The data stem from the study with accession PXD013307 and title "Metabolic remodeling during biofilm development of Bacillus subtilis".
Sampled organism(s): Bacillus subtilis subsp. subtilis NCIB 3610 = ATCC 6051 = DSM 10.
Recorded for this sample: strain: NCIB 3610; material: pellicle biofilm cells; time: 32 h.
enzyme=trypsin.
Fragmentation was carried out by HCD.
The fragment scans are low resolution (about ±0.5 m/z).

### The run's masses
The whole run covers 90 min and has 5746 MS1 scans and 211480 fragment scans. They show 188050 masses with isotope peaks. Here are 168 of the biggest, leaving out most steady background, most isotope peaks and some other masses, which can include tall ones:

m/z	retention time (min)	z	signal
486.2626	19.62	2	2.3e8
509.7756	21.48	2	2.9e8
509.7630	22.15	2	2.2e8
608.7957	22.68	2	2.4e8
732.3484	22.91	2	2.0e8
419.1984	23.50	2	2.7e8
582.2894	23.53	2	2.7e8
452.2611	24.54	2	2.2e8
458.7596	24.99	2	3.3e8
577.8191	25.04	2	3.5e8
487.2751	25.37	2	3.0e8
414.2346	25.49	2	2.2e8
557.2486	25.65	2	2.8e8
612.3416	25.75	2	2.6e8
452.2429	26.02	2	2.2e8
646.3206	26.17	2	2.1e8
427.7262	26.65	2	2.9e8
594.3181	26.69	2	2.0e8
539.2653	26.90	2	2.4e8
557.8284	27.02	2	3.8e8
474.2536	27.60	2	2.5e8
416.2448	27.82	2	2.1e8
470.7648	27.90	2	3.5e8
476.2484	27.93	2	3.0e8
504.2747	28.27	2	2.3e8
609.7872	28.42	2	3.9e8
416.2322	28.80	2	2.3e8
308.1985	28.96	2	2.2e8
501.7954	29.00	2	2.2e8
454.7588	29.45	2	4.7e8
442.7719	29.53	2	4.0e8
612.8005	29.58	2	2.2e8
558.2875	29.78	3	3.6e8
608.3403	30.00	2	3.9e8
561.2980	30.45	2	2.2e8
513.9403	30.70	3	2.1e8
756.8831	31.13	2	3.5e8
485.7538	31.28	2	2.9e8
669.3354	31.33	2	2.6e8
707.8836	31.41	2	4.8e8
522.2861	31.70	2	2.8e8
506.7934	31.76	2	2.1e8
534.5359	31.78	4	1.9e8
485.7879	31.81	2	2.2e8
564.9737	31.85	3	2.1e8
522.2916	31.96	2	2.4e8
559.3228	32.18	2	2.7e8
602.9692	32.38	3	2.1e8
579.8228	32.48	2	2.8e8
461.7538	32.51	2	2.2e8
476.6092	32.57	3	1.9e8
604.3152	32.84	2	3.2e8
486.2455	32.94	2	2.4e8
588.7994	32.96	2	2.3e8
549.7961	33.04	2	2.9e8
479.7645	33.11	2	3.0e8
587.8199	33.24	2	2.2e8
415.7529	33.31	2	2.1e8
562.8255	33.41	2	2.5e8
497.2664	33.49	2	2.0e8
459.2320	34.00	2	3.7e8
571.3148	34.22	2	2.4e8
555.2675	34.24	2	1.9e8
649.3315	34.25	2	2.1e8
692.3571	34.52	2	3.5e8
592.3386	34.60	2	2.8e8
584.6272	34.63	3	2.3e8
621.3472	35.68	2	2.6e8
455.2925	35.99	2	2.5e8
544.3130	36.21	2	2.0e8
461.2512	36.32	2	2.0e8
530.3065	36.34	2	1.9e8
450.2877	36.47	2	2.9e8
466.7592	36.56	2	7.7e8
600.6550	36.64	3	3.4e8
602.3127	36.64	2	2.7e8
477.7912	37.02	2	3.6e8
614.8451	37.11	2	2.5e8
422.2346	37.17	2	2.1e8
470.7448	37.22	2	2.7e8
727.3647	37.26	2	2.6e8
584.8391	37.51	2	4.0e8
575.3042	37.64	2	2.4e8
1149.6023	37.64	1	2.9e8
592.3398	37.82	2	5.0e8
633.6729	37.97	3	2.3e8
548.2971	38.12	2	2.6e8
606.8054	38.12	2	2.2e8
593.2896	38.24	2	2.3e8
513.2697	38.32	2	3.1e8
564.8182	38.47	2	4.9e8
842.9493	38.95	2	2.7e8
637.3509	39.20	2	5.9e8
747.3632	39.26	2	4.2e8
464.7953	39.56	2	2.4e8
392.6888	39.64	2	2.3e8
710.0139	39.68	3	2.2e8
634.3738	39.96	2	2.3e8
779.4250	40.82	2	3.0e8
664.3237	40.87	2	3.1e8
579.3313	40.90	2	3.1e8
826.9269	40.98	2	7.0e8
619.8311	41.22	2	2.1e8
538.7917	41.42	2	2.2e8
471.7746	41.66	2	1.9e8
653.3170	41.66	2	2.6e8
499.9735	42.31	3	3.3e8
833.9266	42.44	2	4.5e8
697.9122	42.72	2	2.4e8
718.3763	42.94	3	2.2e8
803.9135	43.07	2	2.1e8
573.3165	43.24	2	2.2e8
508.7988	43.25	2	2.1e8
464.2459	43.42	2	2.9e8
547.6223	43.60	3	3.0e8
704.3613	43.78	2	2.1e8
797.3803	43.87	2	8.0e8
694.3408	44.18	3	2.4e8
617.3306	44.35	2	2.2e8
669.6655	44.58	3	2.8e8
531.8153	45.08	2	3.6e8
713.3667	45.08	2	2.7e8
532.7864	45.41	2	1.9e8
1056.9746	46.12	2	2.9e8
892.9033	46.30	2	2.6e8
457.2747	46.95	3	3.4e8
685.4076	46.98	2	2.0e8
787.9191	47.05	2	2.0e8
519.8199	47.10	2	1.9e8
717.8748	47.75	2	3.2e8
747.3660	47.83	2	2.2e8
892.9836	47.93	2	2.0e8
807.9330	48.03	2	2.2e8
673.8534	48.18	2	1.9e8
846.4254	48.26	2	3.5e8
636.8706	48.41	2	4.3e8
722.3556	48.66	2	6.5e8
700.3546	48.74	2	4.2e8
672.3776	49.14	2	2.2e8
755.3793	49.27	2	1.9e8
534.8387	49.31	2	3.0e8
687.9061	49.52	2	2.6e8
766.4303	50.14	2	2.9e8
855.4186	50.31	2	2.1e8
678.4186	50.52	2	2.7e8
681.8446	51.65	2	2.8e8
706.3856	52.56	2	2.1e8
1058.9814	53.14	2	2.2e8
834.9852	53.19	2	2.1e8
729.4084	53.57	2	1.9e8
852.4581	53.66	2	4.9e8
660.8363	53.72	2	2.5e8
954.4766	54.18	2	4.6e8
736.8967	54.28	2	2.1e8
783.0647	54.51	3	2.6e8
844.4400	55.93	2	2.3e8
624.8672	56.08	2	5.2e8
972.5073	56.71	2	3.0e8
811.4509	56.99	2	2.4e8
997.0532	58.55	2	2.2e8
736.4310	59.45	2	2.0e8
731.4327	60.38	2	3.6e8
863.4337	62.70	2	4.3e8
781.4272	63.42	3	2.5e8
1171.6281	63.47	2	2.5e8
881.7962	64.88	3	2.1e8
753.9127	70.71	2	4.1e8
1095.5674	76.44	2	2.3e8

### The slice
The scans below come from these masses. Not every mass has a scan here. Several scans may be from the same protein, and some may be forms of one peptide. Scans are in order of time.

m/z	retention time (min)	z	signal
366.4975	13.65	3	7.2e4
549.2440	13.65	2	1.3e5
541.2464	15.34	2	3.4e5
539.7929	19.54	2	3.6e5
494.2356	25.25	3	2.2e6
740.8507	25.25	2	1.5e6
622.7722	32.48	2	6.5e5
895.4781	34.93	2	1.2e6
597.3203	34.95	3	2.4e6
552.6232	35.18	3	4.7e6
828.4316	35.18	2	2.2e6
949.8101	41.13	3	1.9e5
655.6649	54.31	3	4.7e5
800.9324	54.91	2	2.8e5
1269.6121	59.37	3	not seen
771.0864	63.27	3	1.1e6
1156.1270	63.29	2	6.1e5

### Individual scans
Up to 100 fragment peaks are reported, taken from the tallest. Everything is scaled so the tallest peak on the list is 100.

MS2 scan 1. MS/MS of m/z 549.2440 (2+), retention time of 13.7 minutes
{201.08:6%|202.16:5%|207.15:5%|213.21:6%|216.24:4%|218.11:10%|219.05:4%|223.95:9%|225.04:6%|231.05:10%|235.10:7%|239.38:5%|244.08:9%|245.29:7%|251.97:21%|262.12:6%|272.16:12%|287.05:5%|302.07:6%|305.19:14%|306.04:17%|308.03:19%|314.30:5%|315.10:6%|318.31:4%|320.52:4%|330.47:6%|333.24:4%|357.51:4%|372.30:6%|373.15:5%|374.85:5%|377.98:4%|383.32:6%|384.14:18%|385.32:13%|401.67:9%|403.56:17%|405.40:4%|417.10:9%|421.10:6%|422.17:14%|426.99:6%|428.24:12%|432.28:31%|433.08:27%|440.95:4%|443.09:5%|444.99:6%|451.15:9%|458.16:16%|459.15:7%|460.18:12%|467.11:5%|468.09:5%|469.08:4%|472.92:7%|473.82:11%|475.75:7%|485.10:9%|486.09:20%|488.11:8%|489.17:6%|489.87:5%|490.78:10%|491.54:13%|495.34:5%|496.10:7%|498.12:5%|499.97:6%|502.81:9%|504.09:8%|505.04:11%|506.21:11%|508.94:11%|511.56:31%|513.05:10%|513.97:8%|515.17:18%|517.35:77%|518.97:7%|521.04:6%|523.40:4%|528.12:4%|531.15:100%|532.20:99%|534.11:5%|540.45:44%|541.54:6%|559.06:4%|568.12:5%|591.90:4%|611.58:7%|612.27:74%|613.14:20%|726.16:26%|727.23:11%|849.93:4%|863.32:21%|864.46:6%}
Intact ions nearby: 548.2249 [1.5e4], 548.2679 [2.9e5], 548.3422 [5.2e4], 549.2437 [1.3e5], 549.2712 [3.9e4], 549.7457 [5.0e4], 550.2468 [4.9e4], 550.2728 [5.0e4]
Marked peaks: b2 at 235.10, y2-NH3 at 287.05, y3-NH3 at 384.14, y7(2+) at 432.28, a4 at 458.16, b4-H2O at 468.09, b4 at 486.09, y4-NH3 at 498.12, y4 at 515.17, precursor-H2O(2+) at 540.45, y5 at 612.27, y5 M+1 at 613.14, y6 at 726.16, y6 M+1 at 727.23, y7 at 863.32, y7 M+1 at 864.46
Best match: SM(ox)HNPNPER
Conf.: high, 99%
From: Cyclic-di-AMP phosphodiesterase PgpH (pgpH, P46344)

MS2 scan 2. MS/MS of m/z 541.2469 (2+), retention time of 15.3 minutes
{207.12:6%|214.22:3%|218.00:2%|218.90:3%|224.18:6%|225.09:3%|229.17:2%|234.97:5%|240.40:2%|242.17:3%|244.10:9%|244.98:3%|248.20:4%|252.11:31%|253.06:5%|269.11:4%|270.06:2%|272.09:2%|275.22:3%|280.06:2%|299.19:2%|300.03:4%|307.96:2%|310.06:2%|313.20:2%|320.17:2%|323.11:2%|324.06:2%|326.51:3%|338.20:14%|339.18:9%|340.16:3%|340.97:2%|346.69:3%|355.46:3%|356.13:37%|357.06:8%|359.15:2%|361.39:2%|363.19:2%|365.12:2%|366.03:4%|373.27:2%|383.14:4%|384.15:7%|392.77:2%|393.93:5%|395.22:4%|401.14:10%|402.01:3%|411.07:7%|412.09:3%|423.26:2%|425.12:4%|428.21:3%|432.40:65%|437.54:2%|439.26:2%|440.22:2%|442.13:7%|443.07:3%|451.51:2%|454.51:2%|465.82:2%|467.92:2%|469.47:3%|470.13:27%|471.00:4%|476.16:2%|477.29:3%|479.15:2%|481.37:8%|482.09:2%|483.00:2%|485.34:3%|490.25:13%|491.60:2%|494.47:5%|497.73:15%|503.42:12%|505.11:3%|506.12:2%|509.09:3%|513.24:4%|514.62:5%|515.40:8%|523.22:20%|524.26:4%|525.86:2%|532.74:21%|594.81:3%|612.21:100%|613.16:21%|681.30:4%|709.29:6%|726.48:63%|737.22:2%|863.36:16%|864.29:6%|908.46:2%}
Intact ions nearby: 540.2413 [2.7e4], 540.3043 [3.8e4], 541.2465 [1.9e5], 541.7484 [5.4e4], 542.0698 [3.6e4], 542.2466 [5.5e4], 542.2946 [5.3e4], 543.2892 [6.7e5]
Relative to scan 1, this peptide measures about 15.99 Da lighter. Shared peaks include scan 1's y5, y6, y7 and y7(2+). Moved by the same mass: scan 1's b4 to 470.13.
Marked peaks: b3-H2O at 338.20, b3 at 356.13, b3 M+1 at 357.06, y3-H2O at 383.14, y3-NH3 at 384.15, y3 at 401.14, y3 M+1 at 402.01, y7(2+) at 432.40, b4 at 470.13, b4 M+1 at 471.00, y8(2+) at 497.73, y5 at 612.21, y5 M+1 at 613.16, b6 at 681.30, y6-NH3 at 709.29, y6 at 726.48, y7 at 863.36, y7 M+1 at 864.29
Best match: SMHNPNPER
Conf.: high, 99%
From: Cyclic-di-AMP phosphodiesterase PgpH (pgpH, P46344)

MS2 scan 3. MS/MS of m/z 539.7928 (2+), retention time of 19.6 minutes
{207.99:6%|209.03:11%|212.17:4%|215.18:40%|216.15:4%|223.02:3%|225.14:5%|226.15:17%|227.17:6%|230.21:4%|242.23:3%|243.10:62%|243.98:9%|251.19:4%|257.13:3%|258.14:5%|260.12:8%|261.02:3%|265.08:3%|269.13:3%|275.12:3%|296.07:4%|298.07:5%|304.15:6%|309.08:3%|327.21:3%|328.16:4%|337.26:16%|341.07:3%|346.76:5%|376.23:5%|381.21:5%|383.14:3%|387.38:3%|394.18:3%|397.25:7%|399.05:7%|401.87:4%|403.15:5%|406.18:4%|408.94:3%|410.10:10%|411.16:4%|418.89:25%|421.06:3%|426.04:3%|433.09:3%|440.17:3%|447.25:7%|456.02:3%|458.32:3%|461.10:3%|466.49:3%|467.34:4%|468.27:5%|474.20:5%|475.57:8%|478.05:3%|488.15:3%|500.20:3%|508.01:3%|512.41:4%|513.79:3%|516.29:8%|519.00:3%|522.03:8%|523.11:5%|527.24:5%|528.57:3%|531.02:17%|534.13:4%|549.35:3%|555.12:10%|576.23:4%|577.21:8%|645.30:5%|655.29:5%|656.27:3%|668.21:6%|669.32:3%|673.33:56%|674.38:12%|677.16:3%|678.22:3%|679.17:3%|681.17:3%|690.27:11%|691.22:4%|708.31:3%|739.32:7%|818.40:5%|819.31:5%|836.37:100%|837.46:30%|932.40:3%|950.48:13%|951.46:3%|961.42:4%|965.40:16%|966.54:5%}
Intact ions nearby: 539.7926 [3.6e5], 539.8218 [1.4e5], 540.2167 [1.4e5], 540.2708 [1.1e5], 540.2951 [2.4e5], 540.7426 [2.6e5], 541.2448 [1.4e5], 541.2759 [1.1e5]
Marked peaks: a2 at 215.18, b2-H2O at 225.14, b2 at 243.10, y2-H2O at 257.13, y2-NH3 at 258.14, y2 at 275.12, y6(2+) at 337.26, y3 at 376.23, b3 at 406.18, y7(2+) at 418.89, y4 at 447.25, precursor-H2O(2+) at 531.02, y6-H2O at 655.29, y6 at 673.33, y6 M+1 at 674.38, y7-H2O at 818.40, y7 at 836.37, y7 M+1 at 837.46, b8 at 932.40, y8 at 965.40, y8 M+1 at 966.54
Best match: IEYPEATKK
Conf.: high, 99%
From: Cyclic-di-AMP phosphodiesterase PgpH (pgpH, P46344)

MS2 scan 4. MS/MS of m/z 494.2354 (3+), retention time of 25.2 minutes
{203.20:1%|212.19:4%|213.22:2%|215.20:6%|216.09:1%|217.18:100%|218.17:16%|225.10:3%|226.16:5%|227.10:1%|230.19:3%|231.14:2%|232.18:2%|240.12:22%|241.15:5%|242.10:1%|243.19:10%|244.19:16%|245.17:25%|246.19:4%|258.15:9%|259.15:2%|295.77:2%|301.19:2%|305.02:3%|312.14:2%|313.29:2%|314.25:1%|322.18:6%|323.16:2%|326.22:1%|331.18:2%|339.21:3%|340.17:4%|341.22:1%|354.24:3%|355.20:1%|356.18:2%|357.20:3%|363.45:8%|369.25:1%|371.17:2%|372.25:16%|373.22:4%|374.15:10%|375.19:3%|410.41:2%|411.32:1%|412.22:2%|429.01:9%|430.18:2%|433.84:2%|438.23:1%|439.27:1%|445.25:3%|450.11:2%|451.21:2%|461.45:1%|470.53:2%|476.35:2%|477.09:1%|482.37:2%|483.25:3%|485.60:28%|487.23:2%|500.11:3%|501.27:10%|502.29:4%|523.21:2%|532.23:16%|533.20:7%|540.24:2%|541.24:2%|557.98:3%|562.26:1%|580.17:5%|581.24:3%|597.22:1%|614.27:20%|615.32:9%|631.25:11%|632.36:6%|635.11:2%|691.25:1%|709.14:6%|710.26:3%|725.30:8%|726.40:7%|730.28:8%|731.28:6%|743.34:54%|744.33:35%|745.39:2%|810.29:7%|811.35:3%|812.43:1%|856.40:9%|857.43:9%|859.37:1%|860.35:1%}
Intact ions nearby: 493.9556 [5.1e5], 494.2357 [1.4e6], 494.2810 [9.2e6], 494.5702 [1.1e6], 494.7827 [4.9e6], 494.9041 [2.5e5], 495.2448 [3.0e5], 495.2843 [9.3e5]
Marked peaks: a2 at 230.19, b2-H2O at 240.12, b2 at 258.15, y2 at 322.18, y6 at 810.29, y6 M+1 at 811.35
Best match: EKGDQITEEEFR
Conf.: high, 99%
From: Cyclic-di-AMP phosphodiesterase PgpH (pgpH, P46344)

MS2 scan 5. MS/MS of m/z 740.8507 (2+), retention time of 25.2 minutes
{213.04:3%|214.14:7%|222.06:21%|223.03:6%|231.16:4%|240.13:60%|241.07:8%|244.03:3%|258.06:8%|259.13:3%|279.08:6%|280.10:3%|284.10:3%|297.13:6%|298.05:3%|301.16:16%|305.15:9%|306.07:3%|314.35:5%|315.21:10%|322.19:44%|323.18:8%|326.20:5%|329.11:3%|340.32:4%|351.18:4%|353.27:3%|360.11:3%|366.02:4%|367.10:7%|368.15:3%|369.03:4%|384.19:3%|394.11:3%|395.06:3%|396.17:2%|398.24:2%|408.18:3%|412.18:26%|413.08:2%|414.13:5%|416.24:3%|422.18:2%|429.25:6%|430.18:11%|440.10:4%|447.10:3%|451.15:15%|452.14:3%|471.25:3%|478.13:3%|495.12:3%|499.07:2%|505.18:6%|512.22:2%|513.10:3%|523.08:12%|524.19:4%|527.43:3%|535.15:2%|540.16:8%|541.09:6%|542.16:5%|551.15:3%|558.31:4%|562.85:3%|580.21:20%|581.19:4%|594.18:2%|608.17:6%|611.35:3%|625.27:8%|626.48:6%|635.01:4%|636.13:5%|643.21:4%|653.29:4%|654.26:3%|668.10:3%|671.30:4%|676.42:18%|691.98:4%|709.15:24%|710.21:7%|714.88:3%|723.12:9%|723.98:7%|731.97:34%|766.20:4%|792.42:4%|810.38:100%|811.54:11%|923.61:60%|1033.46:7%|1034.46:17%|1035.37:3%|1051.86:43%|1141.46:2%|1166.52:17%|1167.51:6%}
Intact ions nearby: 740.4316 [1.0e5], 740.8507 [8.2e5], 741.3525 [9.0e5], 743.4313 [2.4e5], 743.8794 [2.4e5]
Same neutral mass as scan 4, at another charge and at about the same time. The peaks in common include scan 4's b2, y2 and y6.
Marked peaks: b2-H2O at 240.13, b2 at 258.06, b3-H2O at 297.13, y2-NH3 at 305.15, b3 at 315.21, y2 at 322.19, b4-H2O at 412.18, b4 at 430.18, y3 at 451.15, y3 M+1 at 452.14, b5-H2O at 540.16, b5 at 558.31, y4 at 580.21, y4 M+1 at 581.19, b6-H2O at 653.29, b6 at 671.30, y11(2+) at 676.42, y5 at 709.15, y5 M+1 at 710.21, precursor-H2O(2+) at 731.97, y6-H2O at 792.42, y6 at 810.38, y6 M+1 at 811.54, y7 at 923.61, y8-H2O at 1033.46, y8-NH3 at 1034.46, y8-NH3 M+1 at 1035.37, b10-H2O at 1141.46, y9 at 1166.52, y9 M+1 at 1167.51
Best match: EKGDQITEEEFR
Conf.: high, 99%
From: Cyclic-di-AMP phosphodiesterase PgpH (pgpH, P46344)

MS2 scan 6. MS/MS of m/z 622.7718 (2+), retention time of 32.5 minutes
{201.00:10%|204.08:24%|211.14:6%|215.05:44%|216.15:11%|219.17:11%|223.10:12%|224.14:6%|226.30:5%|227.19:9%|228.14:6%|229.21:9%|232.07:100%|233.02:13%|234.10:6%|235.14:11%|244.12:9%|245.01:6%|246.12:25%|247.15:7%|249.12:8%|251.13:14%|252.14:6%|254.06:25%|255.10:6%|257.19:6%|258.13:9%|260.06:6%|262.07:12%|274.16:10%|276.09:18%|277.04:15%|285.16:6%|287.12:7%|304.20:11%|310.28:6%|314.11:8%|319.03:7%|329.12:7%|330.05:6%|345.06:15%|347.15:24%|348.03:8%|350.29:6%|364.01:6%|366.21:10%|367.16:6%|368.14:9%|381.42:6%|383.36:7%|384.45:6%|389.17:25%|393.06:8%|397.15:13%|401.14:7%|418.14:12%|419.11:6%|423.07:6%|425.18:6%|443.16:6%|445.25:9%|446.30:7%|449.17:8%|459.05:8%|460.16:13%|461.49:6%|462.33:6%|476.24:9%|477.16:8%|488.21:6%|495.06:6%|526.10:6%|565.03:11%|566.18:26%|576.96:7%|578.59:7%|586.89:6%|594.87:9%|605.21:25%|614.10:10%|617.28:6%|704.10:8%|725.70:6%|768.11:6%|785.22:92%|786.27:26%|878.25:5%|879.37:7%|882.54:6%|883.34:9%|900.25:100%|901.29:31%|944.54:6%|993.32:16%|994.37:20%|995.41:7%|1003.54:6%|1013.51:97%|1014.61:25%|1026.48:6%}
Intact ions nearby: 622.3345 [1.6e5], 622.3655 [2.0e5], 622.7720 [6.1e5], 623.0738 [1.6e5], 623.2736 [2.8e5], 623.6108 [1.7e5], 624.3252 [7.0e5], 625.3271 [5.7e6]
Marked peaks: a2 at 204.08, b2 at 232.07, y2-NH3 at 287.12, y2 at 304.20, b3 at 345.06, y3-NH3 at 401.14, y3 at 418.14, b4 at 460.16, y4 at 565.03, b5-H2O or y5-NH3 at 605.21, y6 at 785.22, y6 M+1 at 786.27, y7-NH3 at 883.34, y7 at 900.25, y7 M+1 at 901.29, y8 at 1013.51, y8 M+1 at 1014.61
Best match: AC(cam)LDYGFNER
Conf.: high, 99%
From: N-acetyltransferase domain-containing protein (B4122_1599, A0AAP1EC07)

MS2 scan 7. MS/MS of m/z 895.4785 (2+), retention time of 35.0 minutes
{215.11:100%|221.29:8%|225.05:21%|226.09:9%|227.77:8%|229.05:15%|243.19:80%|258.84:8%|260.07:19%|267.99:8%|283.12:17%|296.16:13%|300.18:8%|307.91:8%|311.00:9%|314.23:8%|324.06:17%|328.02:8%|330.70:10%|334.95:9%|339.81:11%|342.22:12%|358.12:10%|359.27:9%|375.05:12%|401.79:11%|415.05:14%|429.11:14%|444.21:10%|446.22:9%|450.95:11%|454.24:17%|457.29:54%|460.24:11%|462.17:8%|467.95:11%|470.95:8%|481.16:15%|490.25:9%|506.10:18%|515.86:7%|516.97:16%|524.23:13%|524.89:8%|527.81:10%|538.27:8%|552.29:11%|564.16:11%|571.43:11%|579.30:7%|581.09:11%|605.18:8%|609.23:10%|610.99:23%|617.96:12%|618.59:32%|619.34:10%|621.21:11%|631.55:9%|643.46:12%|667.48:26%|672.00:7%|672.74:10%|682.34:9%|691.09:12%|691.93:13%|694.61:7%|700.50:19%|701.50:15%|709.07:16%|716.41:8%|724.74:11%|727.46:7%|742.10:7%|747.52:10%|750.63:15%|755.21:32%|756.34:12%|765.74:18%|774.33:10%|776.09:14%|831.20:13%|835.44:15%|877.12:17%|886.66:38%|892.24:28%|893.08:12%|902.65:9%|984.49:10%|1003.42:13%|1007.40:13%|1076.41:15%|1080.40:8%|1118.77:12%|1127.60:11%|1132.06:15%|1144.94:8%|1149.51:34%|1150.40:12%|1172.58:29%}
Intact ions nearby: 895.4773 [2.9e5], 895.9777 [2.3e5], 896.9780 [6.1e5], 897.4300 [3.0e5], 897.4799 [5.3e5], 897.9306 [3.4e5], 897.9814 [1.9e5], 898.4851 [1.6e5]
Marked peaks: a2 at 215.11, b2-H2O at 225.05, b2 at 243.19, y2 at 260.07, a3 at 314.23, b3-H2O at 324.06, b3 at 342.22, a4 at 429.11, b4 at 457.29, y4 at 460.24, b5-H2O at 552.29, y11(2+) at 610.99, y6 at 618.59, y12(2+) at 667.48, y7 at 755.21, y7 M+1 at 756.34, precursor-H2O(2+) at 886.66, y10 at 1149.51, y10 M+1 at 1150.40, b10 at 1172.58
Best match: ELVDIAEQHHGTSLLK
Conf.: high, 99%
From: Cyclic-di-AMP phosphodiesterase PgpH (pgpH, P46344)

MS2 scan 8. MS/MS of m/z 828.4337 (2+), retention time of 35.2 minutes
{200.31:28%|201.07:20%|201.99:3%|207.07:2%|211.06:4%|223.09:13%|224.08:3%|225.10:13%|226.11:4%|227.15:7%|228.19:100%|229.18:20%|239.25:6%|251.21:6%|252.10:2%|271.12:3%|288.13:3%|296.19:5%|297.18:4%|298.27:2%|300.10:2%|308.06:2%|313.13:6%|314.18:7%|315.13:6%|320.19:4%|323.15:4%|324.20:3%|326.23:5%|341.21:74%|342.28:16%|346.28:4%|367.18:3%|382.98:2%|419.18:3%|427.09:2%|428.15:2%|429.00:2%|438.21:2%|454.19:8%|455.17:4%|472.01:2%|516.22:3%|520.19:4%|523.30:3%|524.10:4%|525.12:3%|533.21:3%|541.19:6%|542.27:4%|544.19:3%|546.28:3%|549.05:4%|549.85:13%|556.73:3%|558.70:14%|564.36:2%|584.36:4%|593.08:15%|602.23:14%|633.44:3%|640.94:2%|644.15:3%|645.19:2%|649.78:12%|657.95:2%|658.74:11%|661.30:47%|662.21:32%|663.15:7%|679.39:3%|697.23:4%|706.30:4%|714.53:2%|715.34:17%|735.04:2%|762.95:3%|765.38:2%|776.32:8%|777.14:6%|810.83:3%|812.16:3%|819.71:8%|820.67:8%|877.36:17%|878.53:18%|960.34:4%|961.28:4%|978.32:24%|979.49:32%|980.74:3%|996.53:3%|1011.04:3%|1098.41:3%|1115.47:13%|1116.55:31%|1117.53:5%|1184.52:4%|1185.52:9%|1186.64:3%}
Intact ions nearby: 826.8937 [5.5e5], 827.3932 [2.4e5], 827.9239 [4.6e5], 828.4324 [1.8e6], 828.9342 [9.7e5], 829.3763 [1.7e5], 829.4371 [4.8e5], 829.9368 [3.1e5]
Marked peaks: b2-NH3 at 211.06, b2 at 228.19, y2-NH3 at 271.12, y2 at 288.13, a3 at 313.13, b3-H2O at 323.15, b3 at 341.21, y3 at 419.18, b4 at 454.19, y4-NH3 at 516.22, b5-H2O at 523.30, y4 at 533.21, y10(2+) at 558.70, y11(2+) at 602.23, y12(2+) at 658.74, y6 at 661.30, y13(2+) at 715.34, y7 at 776.32, y8 at 877.36, y9 at 978.32, y10-NH3 at 1098.41, y10 at 1115.47, y11-H2O at 1184.52, y11-NH3 at 1185.52, y11-NH3 M+1 at 1186.64
Best match: NIIISHTTDGANMLR
Conf.: high, 99%
From: Cyclic-di-AMP phosphodiesterase PgpH (pgpH, P46344)

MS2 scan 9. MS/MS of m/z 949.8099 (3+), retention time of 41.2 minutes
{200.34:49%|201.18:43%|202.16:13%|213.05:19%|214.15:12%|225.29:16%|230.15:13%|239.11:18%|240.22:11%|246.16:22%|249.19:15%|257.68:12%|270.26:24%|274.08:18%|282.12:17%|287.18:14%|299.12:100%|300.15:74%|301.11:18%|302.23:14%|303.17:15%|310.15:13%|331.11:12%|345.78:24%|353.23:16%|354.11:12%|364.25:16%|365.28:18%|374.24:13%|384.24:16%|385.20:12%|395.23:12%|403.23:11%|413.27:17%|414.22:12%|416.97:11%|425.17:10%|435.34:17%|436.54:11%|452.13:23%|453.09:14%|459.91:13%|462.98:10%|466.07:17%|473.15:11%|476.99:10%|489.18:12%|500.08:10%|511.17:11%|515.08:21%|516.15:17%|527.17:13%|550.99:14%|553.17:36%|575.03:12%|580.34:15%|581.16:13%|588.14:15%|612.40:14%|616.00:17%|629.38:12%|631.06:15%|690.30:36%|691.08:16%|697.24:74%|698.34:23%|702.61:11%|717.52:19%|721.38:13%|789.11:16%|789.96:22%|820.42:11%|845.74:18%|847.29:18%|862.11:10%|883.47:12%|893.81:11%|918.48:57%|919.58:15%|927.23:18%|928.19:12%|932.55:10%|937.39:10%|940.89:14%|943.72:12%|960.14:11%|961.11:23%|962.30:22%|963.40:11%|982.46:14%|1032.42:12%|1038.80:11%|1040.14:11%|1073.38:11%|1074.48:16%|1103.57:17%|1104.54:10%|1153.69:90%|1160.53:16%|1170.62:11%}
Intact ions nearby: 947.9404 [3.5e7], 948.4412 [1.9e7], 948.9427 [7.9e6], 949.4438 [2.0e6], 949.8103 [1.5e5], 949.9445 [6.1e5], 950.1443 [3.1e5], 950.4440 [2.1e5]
Marked peaks: b3 at 270.26, y2 at 303.17, y3 at 466.07, y4 at 553.17, y5 at 690.30, y12(2+) at 717.52, y7 at 918.48, y7 M+1 at 919.58, y17(2+) at 961.11, y19(2+) at 1103.57, y9 at 1160.53
Best match: GIVC(cam)IVERPGAVYTGDEIEVHSYQR
Conf.: high, 99%
From: Putative metal-sulfur cluster biosynthesis proteins YuaD (yuaD, O32079)

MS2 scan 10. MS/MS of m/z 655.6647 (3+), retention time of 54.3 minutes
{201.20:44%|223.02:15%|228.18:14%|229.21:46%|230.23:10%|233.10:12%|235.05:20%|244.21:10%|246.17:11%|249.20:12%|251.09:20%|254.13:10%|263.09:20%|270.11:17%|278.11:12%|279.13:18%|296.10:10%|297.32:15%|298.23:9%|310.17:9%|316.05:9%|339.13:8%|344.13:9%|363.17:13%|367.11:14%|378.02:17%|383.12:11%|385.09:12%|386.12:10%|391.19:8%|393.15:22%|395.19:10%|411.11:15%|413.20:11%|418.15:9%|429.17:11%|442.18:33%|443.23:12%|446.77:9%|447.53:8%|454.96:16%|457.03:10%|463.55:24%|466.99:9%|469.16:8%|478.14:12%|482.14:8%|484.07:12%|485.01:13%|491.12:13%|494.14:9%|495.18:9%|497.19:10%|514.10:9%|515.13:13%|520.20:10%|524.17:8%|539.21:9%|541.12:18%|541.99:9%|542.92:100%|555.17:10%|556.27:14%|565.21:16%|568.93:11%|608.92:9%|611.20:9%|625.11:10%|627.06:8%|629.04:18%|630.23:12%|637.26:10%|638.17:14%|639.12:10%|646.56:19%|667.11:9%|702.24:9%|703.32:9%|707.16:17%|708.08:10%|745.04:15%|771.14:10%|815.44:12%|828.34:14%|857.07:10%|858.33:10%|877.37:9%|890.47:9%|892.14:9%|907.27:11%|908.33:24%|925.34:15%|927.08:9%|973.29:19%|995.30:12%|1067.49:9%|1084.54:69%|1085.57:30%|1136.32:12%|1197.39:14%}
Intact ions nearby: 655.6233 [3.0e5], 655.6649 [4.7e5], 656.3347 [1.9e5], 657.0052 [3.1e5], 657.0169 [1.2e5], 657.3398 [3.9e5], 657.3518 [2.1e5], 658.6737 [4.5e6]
Marked peaks: a2 at 201.20, b2 at 229.21, y4 at 418.15, b4 at 491.12, y9(2+) at 494.14, y10(2+) at 542.92, y5 at 565.21, y6 at 702.24, y7 at 815.44, y10 at 1084.54, y10 M+1 at 1085.57
Best match: LDFDYGGIPGDLHFGLTK
Conf.: high, 99%
From: Putative metal-sulfur cluster biosynthesis proteins YuaD (yuaD, O32079)

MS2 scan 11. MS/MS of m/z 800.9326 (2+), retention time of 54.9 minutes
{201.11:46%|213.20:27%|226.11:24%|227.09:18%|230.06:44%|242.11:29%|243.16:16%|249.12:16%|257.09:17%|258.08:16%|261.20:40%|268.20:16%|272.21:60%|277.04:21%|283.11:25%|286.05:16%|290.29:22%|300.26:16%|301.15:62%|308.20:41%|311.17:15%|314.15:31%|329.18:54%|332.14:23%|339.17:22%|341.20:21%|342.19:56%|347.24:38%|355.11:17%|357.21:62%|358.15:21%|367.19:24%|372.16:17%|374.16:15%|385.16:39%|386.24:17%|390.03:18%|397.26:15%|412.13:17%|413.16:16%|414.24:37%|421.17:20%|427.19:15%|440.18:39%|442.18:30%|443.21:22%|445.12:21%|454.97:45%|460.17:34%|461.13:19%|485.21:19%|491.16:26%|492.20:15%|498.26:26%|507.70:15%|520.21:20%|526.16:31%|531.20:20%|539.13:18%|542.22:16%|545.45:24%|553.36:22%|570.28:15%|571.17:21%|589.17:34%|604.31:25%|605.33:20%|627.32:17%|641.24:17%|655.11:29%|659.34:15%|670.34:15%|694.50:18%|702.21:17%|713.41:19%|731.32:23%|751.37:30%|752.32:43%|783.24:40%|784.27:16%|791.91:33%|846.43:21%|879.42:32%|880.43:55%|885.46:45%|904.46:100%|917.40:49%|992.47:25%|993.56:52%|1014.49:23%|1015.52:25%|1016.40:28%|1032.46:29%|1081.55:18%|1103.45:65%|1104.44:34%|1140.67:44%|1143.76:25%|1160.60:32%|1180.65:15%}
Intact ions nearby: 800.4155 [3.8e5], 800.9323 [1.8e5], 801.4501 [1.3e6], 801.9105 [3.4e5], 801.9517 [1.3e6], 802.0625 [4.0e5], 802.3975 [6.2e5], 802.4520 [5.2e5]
Marked peaks: b2 at 201.11, y2-NH3 at 257.09, b3 at 272.21, b4-H2O at 367.19, b4 at 385.16, b5 at 498.26, y5 at 545.45, y6-NH3 at 627.32, y7 at 731.32, precursor-H2O(2+) at 791.91, y8 at 846.43, y9 at 917.40, y10 at 1016.40, y11 at 1103.45, y11 M+1 at 1104.44
Best match: EAAIISVADSVEAAVR
Conf.: fairly high, 90%
From: Cyclic-di-AMP phosphodiesterase PgpH (pgpH, P46344)

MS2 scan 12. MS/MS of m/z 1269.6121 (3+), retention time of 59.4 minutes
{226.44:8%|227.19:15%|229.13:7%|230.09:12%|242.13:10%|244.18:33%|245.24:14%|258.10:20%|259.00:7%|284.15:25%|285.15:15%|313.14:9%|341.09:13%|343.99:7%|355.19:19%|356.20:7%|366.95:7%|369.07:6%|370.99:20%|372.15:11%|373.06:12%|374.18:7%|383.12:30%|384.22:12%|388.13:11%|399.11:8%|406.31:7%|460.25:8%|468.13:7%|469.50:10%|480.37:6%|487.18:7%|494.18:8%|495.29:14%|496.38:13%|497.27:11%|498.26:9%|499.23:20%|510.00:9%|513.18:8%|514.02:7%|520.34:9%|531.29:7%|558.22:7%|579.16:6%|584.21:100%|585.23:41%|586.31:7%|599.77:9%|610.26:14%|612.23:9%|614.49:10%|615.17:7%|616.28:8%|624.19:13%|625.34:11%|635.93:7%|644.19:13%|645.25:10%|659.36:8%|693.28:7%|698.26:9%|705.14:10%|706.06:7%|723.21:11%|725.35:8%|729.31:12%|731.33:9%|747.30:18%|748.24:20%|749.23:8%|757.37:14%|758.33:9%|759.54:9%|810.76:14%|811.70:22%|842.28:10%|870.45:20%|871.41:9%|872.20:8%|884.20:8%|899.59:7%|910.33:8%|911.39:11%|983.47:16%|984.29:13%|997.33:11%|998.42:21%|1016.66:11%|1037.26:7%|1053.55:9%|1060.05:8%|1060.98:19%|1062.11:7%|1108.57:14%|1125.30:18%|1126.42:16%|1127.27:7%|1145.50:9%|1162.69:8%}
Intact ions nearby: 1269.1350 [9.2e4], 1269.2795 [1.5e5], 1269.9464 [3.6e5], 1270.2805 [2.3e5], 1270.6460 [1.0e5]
Marked peaks: b2 at 227.19, y2 at 244.18, y3-NH3 at 355.19, y4 at 487.18, b5 at 558.22, y5 at 584.21, y5 M+1 at 585.23, b6 at 615.17, y6-H2O or a8 at 729.31, y6 at 747.30, b8 at 757.37, b8 M+1 at 758.33, b9 at 870.45, b9 M+1 at 871.41, y7 at 910.33, b10 at 983.47, y8 at 997.33, y18(2+) at 1060.05, y9 at 1125.30
Best match: IIFPSGAALLC(cam)EGENDPC(cam)IQPGEVIQSYYPDQPK as its M+1 isotope
Conf.: fairly high, 95%
From: Putative metal-sulfur cluster biosynthesis proteins YuaD (yuaD, O32079)

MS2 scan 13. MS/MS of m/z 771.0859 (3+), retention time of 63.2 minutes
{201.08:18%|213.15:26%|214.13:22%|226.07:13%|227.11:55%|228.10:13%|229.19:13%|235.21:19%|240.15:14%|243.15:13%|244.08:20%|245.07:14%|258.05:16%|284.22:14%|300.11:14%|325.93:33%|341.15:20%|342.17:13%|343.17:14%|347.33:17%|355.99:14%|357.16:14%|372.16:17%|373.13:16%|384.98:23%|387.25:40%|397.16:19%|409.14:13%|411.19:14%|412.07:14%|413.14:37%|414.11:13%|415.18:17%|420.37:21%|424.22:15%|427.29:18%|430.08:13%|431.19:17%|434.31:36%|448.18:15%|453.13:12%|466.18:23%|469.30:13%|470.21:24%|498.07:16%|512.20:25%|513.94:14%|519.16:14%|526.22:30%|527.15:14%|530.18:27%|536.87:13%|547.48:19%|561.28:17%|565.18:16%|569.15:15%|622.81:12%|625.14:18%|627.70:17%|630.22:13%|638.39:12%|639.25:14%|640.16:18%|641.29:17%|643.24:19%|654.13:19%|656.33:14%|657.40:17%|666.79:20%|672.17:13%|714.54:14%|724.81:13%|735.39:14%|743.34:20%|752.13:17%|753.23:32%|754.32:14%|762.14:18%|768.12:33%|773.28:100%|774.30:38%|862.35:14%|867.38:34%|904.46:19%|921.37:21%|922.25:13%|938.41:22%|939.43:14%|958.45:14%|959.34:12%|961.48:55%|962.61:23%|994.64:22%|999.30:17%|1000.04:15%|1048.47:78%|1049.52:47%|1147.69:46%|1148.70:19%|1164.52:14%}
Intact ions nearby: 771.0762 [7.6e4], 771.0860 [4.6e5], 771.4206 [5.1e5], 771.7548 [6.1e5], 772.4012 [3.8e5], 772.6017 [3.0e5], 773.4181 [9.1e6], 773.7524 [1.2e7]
Marked peaks: b2 at 227.11, y3 at 347.33, y7(2+) at 387.25, y4 at 448.18, y5 at 561.28, b5 at 639.25, y15(2+) at 752.13, y7 at 773.28, y7 M+1 at 774.30, y8 at 904.46, y9 at 961.48, y9 M+1 at 962.61, y19(2+) or b9 at 994.64, y10 at 1048.47, y10 M+1 at 1049.52, y11 at 1147.69, y11 M+1 at 1148.70, b11 at 1164.52
Best match: ILPEWLGANVAVSGMPDLTSLK
Conf.: high, 99%
From: Putative metal-sulfur cluster biosynthesis proteins YuaD (yuaD, O32079)

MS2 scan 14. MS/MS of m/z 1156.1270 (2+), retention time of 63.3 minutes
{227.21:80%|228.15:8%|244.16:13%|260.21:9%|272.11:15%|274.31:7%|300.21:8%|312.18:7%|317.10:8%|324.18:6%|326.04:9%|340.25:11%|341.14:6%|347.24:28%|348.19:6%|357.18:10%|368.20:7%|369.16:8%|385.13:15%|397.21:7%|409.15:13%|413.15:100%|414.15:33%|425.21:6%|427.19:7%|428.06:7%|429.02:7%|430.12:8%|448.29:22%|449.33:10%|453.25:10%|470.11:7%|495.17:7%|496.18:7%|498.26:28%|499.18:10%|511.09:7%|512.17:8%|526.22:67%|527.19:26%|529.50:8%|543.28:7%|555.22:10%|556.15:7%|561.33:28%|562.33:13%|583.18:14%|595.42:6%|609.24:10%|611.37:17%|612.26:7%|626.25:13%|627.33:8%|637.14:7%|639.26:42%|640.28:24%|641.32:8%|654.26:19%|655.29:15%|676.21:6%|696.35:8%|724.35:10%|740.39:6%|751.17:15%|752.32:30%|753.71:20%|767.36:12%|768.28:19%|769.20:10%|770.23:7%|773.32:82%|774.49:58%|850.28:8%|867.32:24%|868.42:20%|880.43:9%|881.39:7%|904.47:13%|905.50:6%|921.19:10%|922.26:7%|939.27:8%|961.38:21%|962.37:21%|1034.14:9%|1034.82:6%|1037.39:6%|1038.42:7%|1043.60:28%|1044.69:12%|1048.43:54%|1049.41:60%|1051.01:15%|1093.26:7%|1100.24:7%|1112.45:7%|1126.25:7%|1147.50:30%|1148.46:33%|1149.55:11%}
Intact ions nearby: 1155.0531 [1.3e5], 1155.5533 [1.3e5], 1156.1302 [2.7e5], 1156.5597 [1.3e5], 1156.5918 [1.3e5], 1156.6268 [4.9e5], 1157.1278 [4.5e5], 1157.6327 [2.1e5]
Same neutral mass as scan 13, at another charge and at about the same time. The peaks in common include that scan's y3, y4, y5, y7, y8, y9, y10 and y11.
Marked peaks: b2 at 227.21, y2 at 260.21, b3 at 324.18, y3 at 347.24, a4 at 425.21, y4-H2O at 430.12, y4 at 448.29, b4 at 453.25, y5-H2O at 543.28, y5 at 561.33, y5 M+1 at 562.33, b5 at 639.26, y6 at 676.21, a6 at 724.35, b6 at 752.32, y7 at 773.32, b8 at 880.43, b8 M+1 at 881.39, y8 at 904.47, y8 M+1 at 905.50, y9 at 961.38, y10 at 1048.43, y11 at 1147.50
Best match: ILPEWLGANVAVSGMPDLTSLK
Conf.: high, 99%
From: Putative metal-sulfur cluster biosynthesis proteins YuaD (yuaD, O32079)

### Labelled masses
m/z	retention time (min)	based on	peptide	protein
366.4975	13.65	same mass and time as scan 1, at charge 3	SM(ox)HNPNPER	pgpH
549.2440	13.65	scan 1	SM(ox)HNPNPER	pgpH
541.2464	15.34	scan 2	SMHNPNPER	pgpH
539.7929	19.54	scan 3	IEYPEATKK	pgpH
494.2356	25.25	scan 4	EKGDQITEEEFR	pgpH
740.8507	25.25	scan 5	EKGDQITEEEFR	pgpH
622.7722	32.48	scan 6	AC(cam)LDYGFNER	N-acetyltransferase domain-containing protein (A0AAP1EC07)
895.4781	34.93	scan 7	ELVDIAEQHHGTSLLK	pgpH
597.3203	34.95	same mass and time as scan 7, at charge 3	ELVDIAEQHHGTSLLK	pgpH
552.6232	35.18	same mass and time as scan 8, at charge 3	NIIISHTTDGANMLR	pgpH
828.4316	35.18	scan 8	NIIISHTTDGANMLR	pgpH
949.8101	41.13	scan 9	GIVC(cam)IVERPGAVYTGDEIEVHSYQR	yuaD
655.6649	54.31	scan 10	LDFDYGGIPGDLHFGLTK	yuaD
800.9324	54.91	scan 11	EAAIISVADSVEAAVR	pgpH
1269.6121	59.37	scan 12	IIFPSGAALLC(cam)EGENDPC(cam)IQPGEVIQSYYPDQPK as its M+1 isotope	yuaD
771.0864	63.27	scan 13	ILPEWLGANVAVSGMPDLTSLK	yuaD
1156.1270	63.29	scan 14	ILPEWLGANVAVSGMPDLTSLK	yuaD

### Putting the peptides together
- Scans 1, 2, 3, 4, 5, 7, 8 and 11: 6 peptides of Cyclic-di-AMP phosphodiesterase PgpH (pgpH, P46344). These scans cover residues 565-579, 586-601, 609-620, 630-654 and 701-709 of its 711 residues.
- Scans 9, 10, 12, 13 and 14: 4 peptides of Putative metal-sulfur cluster biosynthesis proteins YuaD (yuaD, O32079). These scans cover residues 28-45, 86-107, 112-145 and 159-183 of its 192 residues.